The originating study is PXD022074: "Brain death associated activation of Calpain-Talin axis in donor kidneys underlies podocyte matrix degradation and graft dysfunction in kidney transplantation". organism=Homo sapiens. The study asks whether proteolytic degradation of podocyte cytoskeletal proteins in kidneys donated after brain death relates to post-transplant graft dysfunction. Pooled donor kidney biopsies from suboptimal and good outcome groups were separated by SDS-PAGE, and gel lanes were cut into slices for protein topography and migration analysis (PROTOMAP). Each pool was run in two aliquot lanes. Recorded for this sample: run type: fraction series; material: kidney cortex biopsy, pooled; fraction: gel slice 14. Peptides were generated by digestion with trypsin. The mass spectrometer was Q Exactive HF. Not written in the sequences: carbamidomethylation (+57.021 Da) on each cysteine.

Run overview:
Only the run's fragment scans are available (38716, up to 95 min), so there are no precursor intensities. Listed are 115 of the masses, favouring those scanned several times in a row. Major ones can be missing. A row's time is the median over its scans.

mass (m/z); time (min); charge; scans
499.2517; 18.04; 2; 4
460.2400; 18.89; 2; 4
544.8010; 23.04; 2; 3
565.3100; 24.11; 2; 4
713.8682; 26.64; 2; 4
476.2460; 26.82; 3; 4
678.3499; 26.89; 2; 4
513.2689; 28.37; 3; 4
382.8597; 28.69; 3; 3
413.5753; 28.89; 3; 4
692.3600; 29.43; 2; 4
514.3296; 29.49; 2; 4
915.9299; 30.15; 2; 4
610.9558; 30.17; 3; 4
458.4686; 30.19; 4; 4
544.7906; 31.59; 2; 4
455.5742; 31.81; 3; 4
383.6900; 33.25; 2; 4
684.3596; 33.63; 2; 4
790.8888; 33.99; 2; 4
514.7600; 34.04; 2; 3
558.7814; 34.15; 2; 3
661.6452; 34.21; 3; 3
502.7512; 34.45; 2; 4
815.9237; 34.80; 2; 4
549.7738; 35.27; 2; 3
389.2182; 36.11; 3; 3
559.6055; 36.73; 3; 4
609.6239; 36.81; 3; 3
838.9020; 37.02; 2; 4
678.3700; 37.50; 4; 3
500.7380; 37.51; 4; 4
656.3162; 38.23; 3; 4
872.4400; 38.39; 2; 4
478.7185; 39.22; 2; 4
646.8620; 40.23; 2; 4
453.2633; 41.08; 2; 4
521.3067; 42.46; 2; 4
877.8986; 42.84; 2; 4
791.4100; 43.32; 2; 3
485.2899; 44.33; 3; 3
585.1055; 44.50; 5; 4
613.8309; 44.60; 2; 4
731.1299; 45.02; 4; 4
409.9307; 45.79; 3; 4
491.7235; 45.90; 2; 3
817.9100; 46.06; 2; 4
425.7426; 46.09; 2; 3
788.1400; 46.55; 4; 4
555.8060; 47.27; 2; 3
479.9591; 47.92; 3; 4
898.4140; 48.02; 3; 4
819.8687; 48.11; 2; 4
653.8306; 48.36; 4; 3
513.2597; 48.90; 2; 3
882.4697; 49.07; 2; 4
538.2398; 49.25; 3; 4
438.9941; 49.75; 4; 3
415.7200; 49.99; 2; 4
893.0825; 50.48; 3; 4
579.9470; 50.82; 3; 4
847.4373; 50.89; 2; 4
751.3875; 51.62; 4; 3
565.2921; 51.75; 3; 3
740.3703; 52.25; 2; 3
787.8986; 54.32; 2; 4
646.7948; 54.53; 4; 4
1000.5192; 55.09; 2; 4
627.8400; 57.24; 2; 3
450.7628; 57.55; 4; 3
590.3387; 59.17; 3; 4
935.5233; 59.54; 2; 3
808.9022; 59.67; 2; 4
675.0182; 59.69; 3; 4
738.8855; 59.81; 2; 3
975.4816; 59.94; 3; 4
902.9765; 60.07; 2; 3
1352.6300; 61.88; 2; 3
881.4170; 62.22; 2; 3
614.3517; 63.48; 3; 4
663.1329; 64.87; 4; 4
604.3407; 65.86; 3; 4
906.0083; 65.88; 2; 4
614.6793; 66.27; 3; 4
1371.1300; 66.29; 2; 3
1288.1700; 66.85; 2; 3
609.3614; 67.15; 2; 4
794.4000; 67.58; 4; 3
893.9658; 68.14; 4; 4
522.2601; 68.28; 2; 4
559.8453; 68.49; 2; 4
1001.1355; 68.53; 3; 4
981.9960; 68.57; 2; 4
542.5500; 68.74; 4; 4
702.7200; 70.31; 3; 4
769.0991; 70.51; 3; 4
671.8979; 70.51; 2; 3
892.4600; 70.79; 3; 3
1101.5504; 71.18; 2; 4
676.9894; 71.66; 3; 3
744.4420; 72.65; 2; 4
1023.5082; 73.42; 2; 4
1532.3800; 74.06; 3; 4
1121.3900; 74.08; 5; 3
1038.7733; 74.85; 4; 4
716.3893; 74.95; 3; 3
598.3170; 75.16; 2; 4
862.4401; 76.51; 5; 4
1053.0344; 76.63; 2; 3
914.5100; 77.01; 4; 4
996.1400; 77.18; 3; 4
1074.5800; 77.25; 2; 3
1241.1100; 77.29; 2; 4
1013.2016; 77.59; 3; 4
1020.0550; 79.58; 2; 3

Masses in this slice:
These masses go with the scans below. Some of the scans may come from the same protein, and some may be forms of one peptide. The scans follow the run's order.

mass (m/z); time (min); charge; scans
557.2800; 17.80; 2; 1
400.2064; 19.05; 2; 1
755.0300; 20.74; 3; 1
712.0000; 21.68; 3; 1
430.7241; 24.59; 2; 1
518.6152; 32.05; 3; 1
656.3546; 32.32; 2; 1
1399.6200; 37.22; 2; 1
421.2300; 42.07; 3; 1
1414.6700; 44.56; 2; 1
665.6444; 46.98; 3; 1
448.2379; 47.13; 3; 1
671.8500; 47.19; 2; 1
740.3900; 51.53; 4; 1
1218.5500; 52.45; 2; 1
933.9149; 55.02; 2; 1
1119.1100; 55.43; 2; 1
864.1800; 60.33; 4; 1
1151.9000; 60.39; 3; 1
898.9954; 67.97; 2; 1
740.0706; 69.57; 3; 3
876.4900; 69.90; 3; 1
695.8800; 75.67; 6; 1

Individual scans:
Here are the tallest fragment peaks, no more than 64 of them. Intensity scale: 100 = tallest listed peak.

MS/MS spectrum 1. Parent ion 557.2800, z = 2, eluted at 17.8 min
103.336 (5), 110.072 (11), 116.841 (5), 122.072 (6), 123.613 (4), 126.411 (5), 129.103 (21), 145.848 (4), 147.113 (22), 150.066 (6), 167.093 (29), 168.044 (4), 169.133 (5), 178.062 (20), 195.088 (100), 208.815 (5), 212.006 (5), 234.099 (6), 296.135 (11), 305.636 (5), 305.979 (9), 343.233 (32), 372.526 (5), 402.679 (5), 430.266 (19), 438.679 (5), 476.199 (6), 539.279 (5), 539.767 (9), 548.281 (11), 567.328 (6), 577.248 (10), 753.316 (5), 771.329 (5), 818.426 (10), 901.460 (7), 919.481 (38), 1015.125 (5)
Best hit: GHTGGHHSPVK (99%)
From: Selenocysteine lyase (SCLY, Q96I15)
Annotated peaks: 110.072 immonium H, 129.103 y1-H2O, 147.113 y1, 167.093 a2, 195.088 b2, 296.135 b3, 343.233 y3, 430.266 y4, 548.281 precursor-H2O++, 567.328 y5, 753.316 b8-H2O, 771.329 b8, 818.426 y8, 901.460 y9-H2O, 919.481 y9

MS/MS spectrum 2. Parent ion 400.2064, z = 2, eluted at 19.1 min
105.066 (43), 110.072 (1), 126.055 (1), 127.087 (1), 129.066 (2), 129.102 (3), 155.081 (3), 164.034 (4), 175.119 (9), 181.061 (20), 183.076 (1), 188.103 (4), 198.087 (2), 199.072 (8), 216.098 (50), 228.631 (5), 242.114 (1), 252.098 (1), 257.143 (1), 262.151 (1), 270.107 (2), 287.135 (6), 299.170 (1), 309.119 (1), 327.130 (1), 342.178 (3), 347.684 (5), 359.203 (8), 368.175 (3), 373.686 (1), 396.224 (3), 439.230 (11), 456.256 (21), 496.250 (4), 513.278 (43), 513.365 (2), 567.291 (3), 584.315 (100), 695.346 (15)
Best hit: SQAGPPSR (99%)
From: Hydroxyproline dehydrogenase (PRODH2, Q9UF12)
Annotated peaks: 127.087 internal GP-CO, 129.066 internal AG, 155.081 internal GP, 175.119 y1, 188.103 a2, 198.087 b2-H2O, 199.072 b2-NH3, 216.098 b2, 228.631 y4++, 257.143 y5++, 262.151 y2, 270.107 b3-NH3, 287.135 b3, 327.130 b4-NH3, 342.178 y3-NH3, 347.684 y7-H2O++, 359.203 y3, 439.230 y4-NH3, 456.256 y4, 496.250 y5-NH3, 513.278 y5, 567.291 y6-NH3, 584.315 y6, 695.346 y7-NH3

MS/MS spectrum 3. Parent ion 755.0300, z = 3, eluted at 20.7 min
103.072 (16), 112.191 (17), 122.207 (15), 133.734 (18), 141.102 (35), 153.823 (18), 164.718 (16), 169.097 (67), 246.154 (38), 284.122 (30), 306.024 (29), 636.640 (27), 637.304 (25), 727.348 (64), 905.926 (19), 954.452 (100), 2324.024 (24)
Best hit: DAPAPAASQPSGCGKHNSPERK with an M+1 precursor (60%)
From: Selenocysteine lyase (SCLY, Q96I15), if the peptide is right
Annotated peaks: 284.122 b3, 727.348 y13++, 905.926 y17++, 954.452 y18++

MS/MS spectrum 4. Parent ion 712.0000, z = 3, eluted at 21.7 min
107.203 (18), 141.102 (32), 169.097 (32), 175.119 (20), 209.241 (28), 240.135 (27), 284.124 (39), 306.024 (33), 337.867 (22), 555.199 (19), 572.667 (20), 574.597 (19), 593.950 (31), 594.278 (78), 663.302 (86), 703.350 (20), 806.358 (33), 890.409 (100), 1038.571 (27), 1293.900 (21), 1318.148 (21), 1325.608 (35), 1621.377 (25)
Best hit: DAPAPAASQPSGCGKHNSPER (90%)
From: Selenocysteine lyase (SCLY, Q96I15)
Annotated peaks: 141.102 internal AP-CO, 169.097 internal AP, 175.119 y1, 240.135 internal APA, 284.124 b3, 594.278 b7, 663.302 y12++, 806.358 y15++, 890.409 y17++, 1325.608 y12

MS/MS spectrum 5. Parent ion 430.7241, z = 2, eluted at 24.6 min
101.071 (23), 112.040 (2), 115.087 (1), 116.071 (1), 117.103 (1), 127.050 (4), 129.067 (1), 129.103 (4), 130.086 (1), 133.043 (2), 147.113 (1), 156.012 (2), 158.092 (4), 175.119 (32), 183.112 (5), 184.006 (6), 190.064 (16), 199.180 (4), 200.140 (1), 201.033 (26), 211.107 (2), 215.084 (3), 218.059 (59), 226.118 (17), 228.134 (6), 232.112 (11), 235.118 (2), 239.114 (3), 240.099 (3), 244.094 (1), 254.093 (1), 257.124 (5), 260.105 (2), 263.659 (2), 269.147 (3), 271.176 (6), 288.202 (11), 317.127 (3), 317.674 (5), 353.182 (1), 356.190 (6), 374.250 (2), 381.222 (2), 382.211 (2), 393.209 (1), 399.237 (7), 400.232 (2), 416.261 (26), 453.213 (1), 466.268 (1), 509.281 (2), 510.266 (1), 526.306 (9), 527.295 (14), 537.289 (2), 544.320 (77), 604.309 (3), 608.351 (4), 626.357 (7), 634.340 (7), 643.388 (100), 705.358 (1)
Best hit: GCVQQLR (99%)
From: Hydroxyproline dehydrogenase (PRODH2, Q9UF12)
Annotated peaks: 101.071 immonium Q, 133.043 immonium C(cam), 158.092 y1-NH3, 175.119 y1, 190.064 a2, 200.140 internal VQ-CO, 218.059 b2, 228.134 internal VQ, 232.112 internal CV-CO, 257.124 internal QQ, 260.105 internal CV, 271.176 y2-NH3, 288.202 y2, 317.127 b3, 356.190 internal VQQ, 399.237 y3-NH3, 416.261 y3, 526.306 y4-H2O, 527.295 y4-NH3, 544.320 y4, 626.357 y5-NH3, 643.388 y5

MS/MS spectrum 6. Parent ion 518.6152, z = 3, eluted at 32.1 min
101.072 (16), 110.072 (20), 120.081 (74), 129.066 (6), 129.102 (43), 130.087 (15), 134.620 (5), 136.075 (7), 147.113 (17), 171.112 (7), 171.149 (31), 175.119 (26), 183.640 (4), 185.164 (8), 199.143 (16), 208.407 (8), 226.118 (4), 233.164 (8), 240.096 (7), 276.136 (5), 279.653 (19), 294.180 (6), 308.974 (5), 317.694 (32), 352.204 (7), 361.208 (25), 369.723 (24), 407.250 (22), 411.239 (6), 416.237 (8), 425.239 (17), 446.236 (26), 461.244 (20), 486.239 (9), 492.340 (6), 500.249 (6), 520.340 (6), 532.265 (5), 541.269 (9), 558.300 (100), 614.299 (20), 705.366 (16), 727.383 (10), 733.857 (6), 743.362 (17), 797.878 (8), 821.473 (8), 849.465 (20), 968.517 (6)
Best hit: RIHLNSQFPGTQR (99%)
From: Selenocysteine lyase (SCLY, Q96I15)
Annotated peaks: 101.072 immonium Q, 110.072 immonium H, 120.081 immonium F, 175.119 y1, 276.136 internal QF, 279.653 y5++, 317.694 b5++, 352.204 b6-H2O++, 361.208 b6++, 407.250 b3, 416.237 b7-H2O++, 425.239 b7++, 461.244 y4, 492.340 a4, 520.340 b4, 541.269 y5-NH3, 558.300 y5, 705.366 y6, 821.473 a7, 849.465 b7

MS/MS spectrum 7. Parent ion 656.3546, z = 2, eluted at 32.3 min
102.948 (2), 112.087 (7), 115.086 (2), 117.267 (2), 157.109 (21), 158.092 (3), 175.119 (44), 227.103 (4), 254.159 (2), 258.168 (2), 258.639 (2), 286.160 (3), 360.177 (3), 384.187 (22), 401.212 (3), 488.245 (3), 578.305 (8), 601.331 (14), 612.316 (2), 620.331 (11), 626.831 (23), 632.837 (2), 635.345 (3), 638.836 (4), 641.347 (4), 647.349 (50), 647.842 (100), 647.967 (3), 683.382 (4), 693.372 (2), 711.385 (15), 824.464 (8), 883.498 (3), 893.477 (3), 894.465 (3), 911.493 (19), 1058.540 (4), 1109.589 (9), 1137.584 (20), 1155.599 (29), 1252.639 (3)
Best hit: RPGASLELSPER (99%)
From: Hydroxyproline dehydrogenase (PRODH2, Q9UF12)
Annotated peaks: 112.087 immonium R-NH3, 157.109 y1-H2O, 158.092 y1-NH3, 175.119 y1, 227.103 internal PE, 254.159 b2, 384.187 y3-NH3, 401.212 y3, 488.245 y4, 578.305 y11++, 601.331 y5, 647.349 precursor-H2O++, 647.842 precursor-NH3++, 683.382 a7, 693.372 b7-H2O, 711.385 b7, 824.464 b8, 883.498 a9, 893.477 b9-H2O, 894.465 b9-NH3, 911.493 b9, 1058.540 y10, 1109.589 a11, 1137.584 b11, 1155.599 y11

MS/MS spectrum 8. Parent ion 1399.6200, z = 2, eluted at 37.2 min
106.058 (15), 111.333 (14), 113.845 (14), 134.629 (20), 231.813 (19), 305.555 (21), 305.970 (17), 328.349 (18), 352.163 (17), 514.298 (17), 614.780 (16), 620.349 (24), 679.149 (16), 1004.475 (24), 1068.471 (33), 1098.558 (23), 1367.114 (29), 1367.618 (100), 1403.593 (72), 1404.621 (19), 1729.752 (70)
Best hit: AVAQLHGM[Oxidation]EDPTQPDYEATSQSYSR with an M+1 precursor (60%)
From: Hydroxyproline dehydrogenase (PRODH2, Q9UF12), if the peptide is right
Annotated peaks: 620.349 b6, 1004.475 b10-CH4SO, 1068.471 b10, 1367.114 precursor-CH4SO++, 1367.618 precursor-CH4SO++ M+1, 1403.593 y12, 1729.752 y15

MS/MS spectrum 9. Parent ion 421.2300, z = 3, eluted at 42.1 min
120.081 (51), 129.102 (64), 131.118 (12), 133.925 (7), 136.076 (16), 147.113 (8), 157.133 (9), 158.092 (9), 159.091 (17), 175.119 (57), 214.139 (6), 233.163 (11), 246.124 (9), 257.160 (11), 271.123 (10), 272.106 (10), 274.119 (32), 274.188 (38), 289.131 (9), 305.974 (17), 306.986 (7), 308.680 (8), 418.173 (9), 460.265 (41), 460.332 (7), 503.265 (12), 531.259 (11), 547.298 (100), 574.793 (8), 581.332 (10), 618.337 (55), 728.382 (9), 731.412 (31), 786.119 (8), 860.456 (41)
Best hit: LCKELASWVR (99%)
From: Hydroxyproline dehydrogenase (PRODH2, Q9UF12)
Annotated peaks: 158.092 y1-NH3, 159.091 immonium W, 175.119 y1, 246.124 a2, 257.160 y2-NH3, 274.119 b2, 274.188 y2, 289.131 internal CK, 418.173 internal CKE, 460.265 y3, 503.265 a4, 531.259 b4, 547.298 y4, 574.793 y9++, 618.337 y5, 731.412 y6, 860.456 y7

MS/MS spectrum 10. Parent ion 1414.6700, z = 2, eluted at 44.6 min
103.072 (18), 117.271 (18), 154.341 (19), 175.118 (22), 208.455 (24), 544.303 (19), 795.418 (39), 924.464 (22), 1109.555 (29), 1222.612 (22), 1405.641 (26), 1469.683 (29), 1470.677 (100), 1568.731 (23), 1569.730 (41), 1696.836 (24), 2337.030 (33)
Best hit: LAEAMDSGQNLQVSCLNAEQNQHLR with an M+2 precursor (80%) / LAEAMDSGQN[Deamidated]LQVSCLNAEQNQHLR with an M+1 precursor (5%)
Either deamidation, or the instrument picked a heavier isotope.
From: Hydroxyproline dehydrogenase (PRODH2, Q9UF12)
Annotated peaks for the first candidate: 175.118 y1, 795.418 y6, 924.464 y7, 1109.555 y9, 1222.612 y10, 1469.683 y12, 1470.677 y12 M+1, 1568.731 y13, 1569.730 y13 M+1, 1696.836 y14

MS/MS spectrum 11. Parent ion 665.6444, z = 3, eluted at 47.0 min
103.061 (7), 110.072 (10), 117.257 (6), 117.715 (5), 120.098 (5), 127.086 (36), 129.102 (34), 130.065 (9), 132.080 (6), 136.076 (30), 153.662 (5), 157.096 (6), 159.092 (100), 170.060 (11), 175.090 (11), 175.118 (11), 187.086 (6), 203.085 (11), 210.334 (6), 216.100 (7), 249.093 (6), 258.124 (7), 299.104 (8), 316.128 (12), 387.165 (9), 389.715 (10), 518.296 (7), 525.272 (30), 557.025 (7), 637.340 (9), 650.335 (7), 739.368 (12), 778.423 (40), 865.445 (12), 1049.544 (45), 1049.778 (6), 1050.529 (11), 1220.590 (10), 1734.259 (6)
Best hit: AMWEAWGNPSSPYSAGRK (90%)
From: Selenocysteine lyase (SCLY, Q96I15)
Annotated peaks: 129.102 y1-H2O, 136.076 immonium Y, 159.092 immonium W, 175.090 a2, 203.085 b2, 258.124 internal AW, 316.128 internal WE, 387.165 internal WEA, 389.715 y7++, 518.296 y5, 525.272 y10++, 739.368 y14++, 778.423 y7, 865.445 y8, 1049.544 y10, 1220.590 y12

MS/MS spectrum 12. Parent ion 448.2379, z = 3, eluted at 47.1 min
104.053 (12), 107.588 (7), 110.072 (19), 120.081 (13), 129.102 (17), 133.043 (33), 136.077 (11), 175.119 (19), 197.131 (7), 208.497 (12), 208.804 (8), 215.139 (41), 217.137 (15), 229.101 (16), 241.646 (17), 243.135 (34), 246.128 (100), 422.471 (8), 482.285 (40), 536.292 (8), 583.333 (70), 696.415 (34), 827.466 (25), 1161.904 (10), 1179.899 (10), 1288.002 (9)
Best hit: CLELMLTHVAR (99%)
From: Hydroxyproline dehydrogenase (PRODH2, Q9UF12)
Annotated peaks: 104.053 immonium M, 110.072 immonium H, 133.043 a1, 175.119 y1, 197.131 internal LT-H2O, 215.139 internal LT, 241.646 y4++, 243.135 internal LE, 246.128 a2, 482.285 y4, 583.333 y5, 696.415 y6, 827.466 y7

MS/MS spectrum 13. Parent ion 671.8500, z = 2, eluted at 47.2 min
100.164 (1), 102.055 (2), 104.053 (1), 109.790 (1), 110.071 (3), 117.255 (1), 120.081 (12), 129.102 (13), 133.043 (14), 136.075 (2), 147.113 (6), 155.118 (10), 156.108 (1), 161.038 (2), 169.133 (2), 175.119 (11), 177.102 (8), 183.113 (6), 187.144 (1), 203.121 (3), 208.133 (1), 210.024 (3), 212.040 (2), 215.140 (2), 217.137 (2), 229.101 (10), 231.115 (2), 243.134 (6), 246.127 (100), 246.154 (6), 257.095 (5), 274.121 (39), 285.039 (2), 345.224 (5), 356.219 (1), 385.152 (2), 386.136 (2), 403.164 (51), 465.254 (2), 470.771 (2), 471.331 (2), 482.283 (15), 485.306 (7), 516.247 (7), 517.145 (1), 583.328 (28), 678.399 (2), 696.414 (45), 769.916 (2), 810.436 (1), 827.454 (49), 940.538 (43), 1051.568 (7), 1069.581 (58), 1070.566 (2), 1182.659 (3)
The same neutral mass as scan 12, in a different charge state and at about the same time. Shared peaks include that scan's y1, y4, y5, y6 and y7.
Best hit: CLELMLTHVAR (99%)
From: Hydroxyproline dehydrogenase (PRODH2, Q9UF12)
Annotated peaks: 102.055 immonium E, 104.053 immonium M, 110.071 immonium H, 133.043 a1, 175.119 y1, 187.144 internal LT-CO, 215.140 internal LT, 243.134 internal LE, 246.127 a2, 246.154 y2, 274.121 b2, 345.224 y3, 356.219 internal LEL, 385.152 b3-H2O, 403.164 b3, 465.254 y4-NH3, 470.771 y8++, 482.283 y4, 516.247 b4, 583.328 y5, 678.399 y6-H2O, 696.414 y6, 827.454 y7, 940.538 y8, 1051.568 y9-H2O, 1069.581 y9, 1182.659 y10

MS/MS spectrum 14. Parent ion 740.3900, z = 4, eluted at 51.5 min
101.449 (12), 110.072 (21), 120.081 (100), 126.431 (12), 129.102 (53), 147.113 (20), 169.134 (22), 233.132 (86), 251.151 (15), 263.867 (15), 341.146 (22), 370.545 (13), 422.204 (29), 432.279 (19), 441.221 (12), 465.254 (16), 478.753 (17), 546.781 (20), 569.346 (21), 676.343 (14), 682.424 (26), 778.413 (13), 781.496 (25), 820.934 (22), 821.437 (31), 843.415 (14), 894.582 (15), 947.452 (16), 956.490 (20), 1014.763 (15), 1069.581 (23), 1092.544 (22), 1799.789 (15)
Best hit: M[Oxidation]IGGKPQDIIFTSGGTESNNLVIHSVVK with an M+1 precursor (75%) / M[Oxidation]IGGKPQDIIFTSGGTESNN[Deamidated]LVIHSVVK (10%)
Either deamidation, or the instrument picked a heavier isotope.
From: Selenocysteine lyase (SCLY, Q96I15)
Annotated peaks for the first candidate: 110.072 immonium H, 120.081 immonium F, 129.102 y1-H2O, 147.113 y1, 233.132 a2, 251.151 internal IH, 341.146 internal PQD, 422.204 b8++, 432.279 y4, 478.753 b9++, 569.346 y5, 682.424 y6, 781.496 y7, 820.934 y16++, 821.437 y16++ M+1, 843.415 b8, 894.582 y8, 956.490 b9, 1069.581 b10

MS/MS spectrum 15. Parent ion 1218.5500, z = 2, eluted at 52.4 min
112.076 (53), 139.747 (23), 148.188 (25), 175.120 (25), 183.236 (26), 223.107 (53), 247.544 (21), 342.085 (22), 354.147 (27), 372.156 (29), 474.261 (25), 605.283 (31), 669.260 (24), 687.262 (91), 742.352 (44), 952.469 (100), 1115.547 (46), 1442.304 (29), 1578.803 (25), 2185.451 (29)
Best hit: not identified

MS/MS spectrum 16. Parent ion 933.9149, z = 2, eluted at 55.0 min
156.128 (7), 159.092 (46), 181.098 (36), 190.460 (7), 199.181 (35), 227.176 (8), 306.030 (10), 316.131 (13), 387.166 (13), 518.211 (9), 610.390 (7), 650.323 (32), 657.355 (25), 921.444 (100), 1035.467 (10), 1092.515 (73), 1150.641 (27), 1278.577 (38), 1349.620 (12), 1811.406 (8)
Compared with scan 11, this peptide measures about 128.10 Da lighter. Moved by the same mass: that scan's y7 to 650.323 (y6 here), y10 to 921.444 (y9 here), y12 to 1092.515 (y11 here).
Best hit: AMWEAWGNPSSPYSAGR (90%)
From: Selenocysteine lyase (SCLY, Q96I15)
Annotated peaks: 159.092 immonium W, 316.131 internal WE, 387.166 internal WEA, 518.211 b4, 650.323 y6, 921.444 y9, 1035.467 y10, 1092.515 y11, 1278.577 y12, 1349.620 y13

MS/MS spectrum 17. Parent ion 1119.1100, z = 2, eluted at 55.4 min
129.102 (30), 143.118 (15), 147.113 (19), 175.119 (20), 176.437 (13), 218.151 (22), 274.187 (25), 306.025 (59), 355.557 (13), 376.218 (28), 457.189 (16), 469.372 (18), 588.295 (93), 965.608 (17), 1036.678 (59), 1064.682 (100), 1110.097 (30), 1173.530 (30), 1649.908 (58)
Best hit: TLSLRPLLAVPTEEEPDSAAK (90%)
From: Hydroxyproline dehydrogenase (PRODH2, Q9UF12)
Annotated peaks: 129.102 y1-H2O, 147.113 y1, 218.151 y2, 376.218 y4, 457.189 internal PTEE, 588.295 y6, 965.608 b9, 1064.682 b10, 1110.097 precursor-H2O++, 1173.530 y11, 1649.908 b15

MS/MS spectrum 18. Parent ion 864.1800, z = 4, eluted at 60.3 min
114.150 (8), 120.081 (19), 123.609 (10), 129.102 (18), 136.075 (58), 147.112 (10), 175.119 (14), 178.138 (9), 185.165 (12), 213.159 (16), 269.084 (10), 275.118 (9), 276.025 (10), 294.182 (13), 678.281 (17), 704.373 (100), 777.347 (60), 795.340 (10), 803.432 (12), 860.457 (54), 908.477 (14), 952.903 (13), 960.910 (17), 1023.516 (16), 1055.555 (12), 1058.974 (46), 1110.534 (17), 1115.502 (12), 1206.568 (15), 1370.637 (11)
Best hit: VLMASVGAACHSDHGDQPSPVLLSYGVPFDVAR with an M+1 precursor (90%)
From: Selenocysteine lyase (SCLY, Q96I15)
Annotated peaks: 120.081 immonium F, 136.075 immonium Y, 175.119 y1, 185.165 a2, 213.159 b2, 704.373 y6, 803.432 y7, 860.457 y8, 960.910 b19++, 1023.516 y9, 1058.974 b21++, 1110.534 y10, 1115.502 b22++, 1206.568 b24-H2O++

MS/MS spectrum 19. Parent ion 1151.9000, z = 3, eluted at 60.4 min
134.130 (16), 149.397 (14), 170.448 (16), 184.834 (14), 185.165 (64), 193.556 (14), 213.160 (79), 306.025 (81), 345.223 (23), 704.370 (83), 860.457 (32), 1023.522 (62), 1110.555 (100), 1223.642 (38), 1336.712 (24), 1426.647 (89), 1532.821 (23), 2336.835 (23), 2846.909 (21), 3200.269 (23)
Best hit: VLMASVGAACHSDHGDQPSPVLLSYGVPFDVAR with an M+1 precursor (90%)
From: Selenocysteine lyase (SCLY, Q96I15)
Annotated peaks: 185.165 a2, 213.160 b2, 345.223 y3, 704.370 y6, 860.457 y8, 1023.522 y9, 1110.555 y10, 1223.642 y11, 1336.712 y12, 1426.647 y27++, 1532.821 y14

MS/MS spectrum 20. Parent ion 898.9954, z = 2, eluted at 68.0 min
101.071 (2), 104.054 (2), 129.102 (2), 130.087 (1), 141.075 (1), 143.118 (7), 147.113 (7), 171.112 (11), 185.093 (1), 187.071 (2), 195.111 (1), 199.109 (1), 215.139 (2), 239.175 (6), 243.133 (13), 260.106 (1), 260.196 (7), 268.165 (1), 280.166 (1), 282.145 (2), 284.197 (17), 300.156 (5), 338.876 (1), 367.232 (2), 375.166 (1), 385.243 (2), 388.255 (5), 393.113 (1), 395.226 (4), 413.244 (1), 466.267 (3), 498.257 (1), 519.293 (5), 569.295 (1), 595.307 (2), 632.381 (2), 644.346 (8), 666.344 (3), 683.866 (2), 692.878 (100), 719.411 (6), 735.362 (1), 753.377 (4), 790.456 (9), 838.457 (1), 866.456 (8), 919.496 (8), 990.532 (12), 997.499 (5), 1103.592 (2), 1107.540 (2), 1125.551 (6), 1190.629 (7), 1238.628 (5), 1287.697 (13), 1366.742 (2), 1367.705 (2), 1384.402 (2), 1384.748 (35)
Best hit: GLLEPPSLAEASLMQLK (99%)
From: Hydroxyproline dehydrogenase (PRODH2, Q9UF12)
Annotated peaks: 101.071 immonium Q, 104.054 immonium M, 129.102 y1-H2O, 130.087 y1-NH3, 143.118 a2, 147.113 y1, 171.112 b2, 185.093 internal PS, 195.111 internal PP, 215.139 internal LE-CO, 243.133 internal LE, 260.106 internal MQ, 260.196 y2, 282.145 internal PPS, 284.197 b3, 385.243 a4, 388.255 y3, 395.226 b4-H2O, 413.244 b4, 466.267 internal PPSLA, 498.257 internal PSLAE, 519.293 y4, 569.295 internal PSLAEA, 595.307 internal PPSLAE, 632.381 y5, 644.346 y12++, 683.866 y13-H2O++, 692.878 y13++, 719.411 y6, 790.456 y7, 919.496 y8, 990.532 y9, 1103.592 y10, 1190.629 y11, 1287.697 y12, 1366.742 y13-H2O, 1367.705 y13-NH3, 1384.748 y13

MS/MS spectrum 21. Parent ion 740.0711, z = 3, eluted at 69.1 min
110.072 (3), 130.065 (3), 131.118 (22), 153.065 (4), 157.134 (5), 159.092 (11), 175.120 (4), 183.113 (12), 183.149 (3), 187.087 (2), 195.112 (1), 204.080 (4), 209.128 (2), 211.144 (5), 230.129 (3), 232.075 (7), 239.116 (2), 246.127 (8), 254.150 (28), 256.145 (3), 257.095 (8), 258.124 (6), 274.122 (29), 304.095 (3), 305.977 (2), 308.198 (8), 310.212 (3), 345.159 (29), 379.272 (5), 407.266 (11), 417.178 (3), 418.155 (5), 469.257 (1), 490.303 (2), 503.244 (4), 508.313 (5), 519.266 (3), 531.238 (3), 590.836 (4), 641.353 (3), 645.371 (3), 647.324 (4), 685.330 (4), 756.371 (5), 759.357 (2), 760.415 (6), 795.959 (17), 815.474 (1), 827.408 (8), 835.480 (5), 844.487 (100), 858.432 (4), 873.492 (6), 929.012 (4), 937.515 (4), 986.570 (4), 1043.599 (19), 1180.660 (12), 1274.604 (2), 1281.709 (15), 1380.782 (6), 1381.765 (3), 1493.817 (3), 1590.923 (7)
Best hit: LCAWPPLVTHGLLLQAWSR (99%)
From: Hydroxyproline dehydrogenase (PRODH2, Q9UF12)
Annotated peaks: 110.072 immonium H, 159.092 immonium W, 175.120 y1, 183.149 internal PL-CO, 195.112 internal PP, 204.080 internal CA-CO, 211.144 internal PL, 230.129 internal AW-CO, 232.075 internal CA, 239.116 internal TH, 246.127 a2, 258.124 internal AW, 274.122 b2, 308.198 internal PPL, 310.212 internal PLV, 345.159 b3, 407.266 internal PPLV, 418.155 internal CAW, 503.244 a4, 508.313 internal PPLVT, 519.266 y4, 531.238 b4, 590.836 y10++, 641.353 y11++, 645.371 internal PPLVTH, 647.324 y5, 760.415 y6, 795.959 y14++, 835.480 y15-H2O++, 844.487 y15++, 873.492 y7, 929.012 y16-NH3++, 937.515 y16++, 986.570 y8, 1043.599 y9, 1180.660 y10, 1281.709 y11, 1380.782 y12, 1590.923 y14

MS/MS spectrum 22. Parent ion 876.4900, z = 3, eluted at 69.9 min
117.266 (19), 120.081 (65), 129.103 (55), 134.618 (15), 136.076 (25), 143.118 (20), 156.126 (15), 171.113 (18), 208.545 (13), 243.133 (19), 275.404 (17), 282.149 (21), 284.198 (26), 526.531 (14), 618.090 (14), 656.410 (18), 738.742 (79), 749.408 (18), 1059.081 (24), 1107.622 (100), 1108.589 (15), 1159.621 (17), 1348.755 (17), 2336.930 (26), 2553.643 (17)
Best hit: GLLEPPSLAEASLMQLKVTALTSTR with an M+1 precursor (90%)
From: Hydroxyproline dehydrogenase (PRODH2, Q9UF12)
Annotated peaks: 143.118 a2, 171.113 b2, 284.198 b3, 749.408 y7, 1059.081 y20++, 1107.622 y21++, 1348.755 y12

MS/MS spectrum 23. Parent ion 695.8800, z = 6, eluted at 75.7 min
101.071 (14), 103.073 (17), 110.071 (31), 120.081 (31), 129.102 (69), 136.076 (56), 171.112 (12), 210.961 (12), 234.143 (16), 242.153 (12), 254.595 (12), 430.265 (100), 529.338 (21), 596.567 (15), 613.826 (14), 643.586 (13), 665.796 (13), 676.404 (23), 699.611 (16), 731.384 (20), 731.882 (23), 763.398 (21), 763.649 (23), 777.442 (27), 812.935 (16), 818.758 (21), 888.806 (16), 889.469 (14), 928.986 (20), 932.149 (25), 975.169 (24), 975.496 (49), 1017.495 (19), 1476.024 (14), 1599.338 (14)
Best hit: GAKPHFITSSVEHDSIRLPLEHLVEEQVAAVTFVPVSK with an M+3 precursor (55%)
From: Selenocysteine lyase (SCLY, Q96I15), if the peptide is right
Annotated peaks: 101.071 a2, 110.071 immonium H, 120.081 b3-H2O++, 129.102 y1-H2O, 234.143 y2, 430.265 y4, 529.338 y5, 676.404 y6, 777.442 y7, 888.806 b24+++

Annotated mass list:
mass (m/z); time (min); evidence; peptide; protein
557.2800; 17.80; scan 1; GHTGGHHSPVK; SCLY
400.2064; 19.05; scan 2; SQAGPPSR; PRODH2
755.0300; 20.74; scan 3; DAPAPAASQPSGCGKHNSPERK with an M+1 precursor (uncertain); SCLY, if the peptide is right
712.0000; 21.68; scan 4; DAPAPAASQPSGCGKHNSPER; SCLY
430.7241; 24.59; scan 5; GCVQQLR; PRODH2
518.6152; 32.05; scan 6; RIHLNSQFPGTQR; SCLY
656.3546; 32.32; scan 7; RPGASLELSPER; PRODH2
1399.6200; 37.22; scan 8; AVAQLHGM[Oxidation]EDPTQPDYEATSQSYSR with an M+1 precursor (uncertain); PRODH2, if the peptide is right
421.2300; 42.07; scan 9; LCKELASWVR; PRODH2
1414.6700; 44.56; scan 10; LAEAMDSGQNLQVSCLNAEQNQHLR with an M+2 precursor (uncertain); PRODH2
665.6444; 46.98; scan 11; AMWEAWGNPSSPYSAGRK; SCLY
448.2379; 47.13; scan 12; CLELMLTHVAR; PRODH2
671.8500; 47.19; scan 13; CLELMLTHVAR; PRODH2
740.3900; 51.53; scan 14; M[Oxidation]IGGKPQDIIFTSGGTESNNLVIHSVVK with an M+1 precursor (uncertain); SCLY
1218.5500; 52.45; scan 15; unknown; -
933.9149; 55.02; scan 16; AMWEAWGNPSSPYSAGR; SCLY
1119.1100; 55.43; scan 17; TLSLRPLLAVPTEEEPDSAAK; PRODH2
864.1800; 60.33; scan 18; VLMASVGAACHSDHGDQPSPVLLSYGVPFDVAR with an M+1 precursor; SCLY
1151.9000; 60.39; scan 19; VLMASVGAACHSDHGDQPSPVLLSYGVPFDVAR with an M+1 precursor; SCLY
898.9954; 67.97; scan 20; GLLEPPSLAEASLMQLK; PRODH2
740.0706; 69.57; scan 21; LCAWPPLVTHGLLLQAWSR; PRODH2
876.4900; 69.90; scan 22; GLLEPPSLAEASLMQLKVTALTSTR with an M+1 precursor; PRODH2
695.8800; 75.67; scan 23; GAKPHFITSSVEHDSIRLPLEHLVEEQVAAVTFVPVSK with an M+3 precursor (uncertain); SCLY, if the peptide is right

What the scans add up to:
- Scans 1, 4, 6, 11, 14, 16, 18 and 19: 7 peptides of Selenocysteine lyase (SCLY, Q96I15). These scans cover residues 10-30, 53-70, 85-112, 122-132, 342-354 and 379-411 of its 445 residues. Scans 3 and 23 may belong here too.
- Scans 2, 5, 7, 9, 10, 12, 13, 17, 20, 21 and 22: 10 peptides of Hydroxyproline dehydrogenase (PRODH2, Q9UF12). These scans cover residues 10-17, 46-64, 95-122, 144-215 and 338-348 of its 460 residues. Scan 8 may belong here too.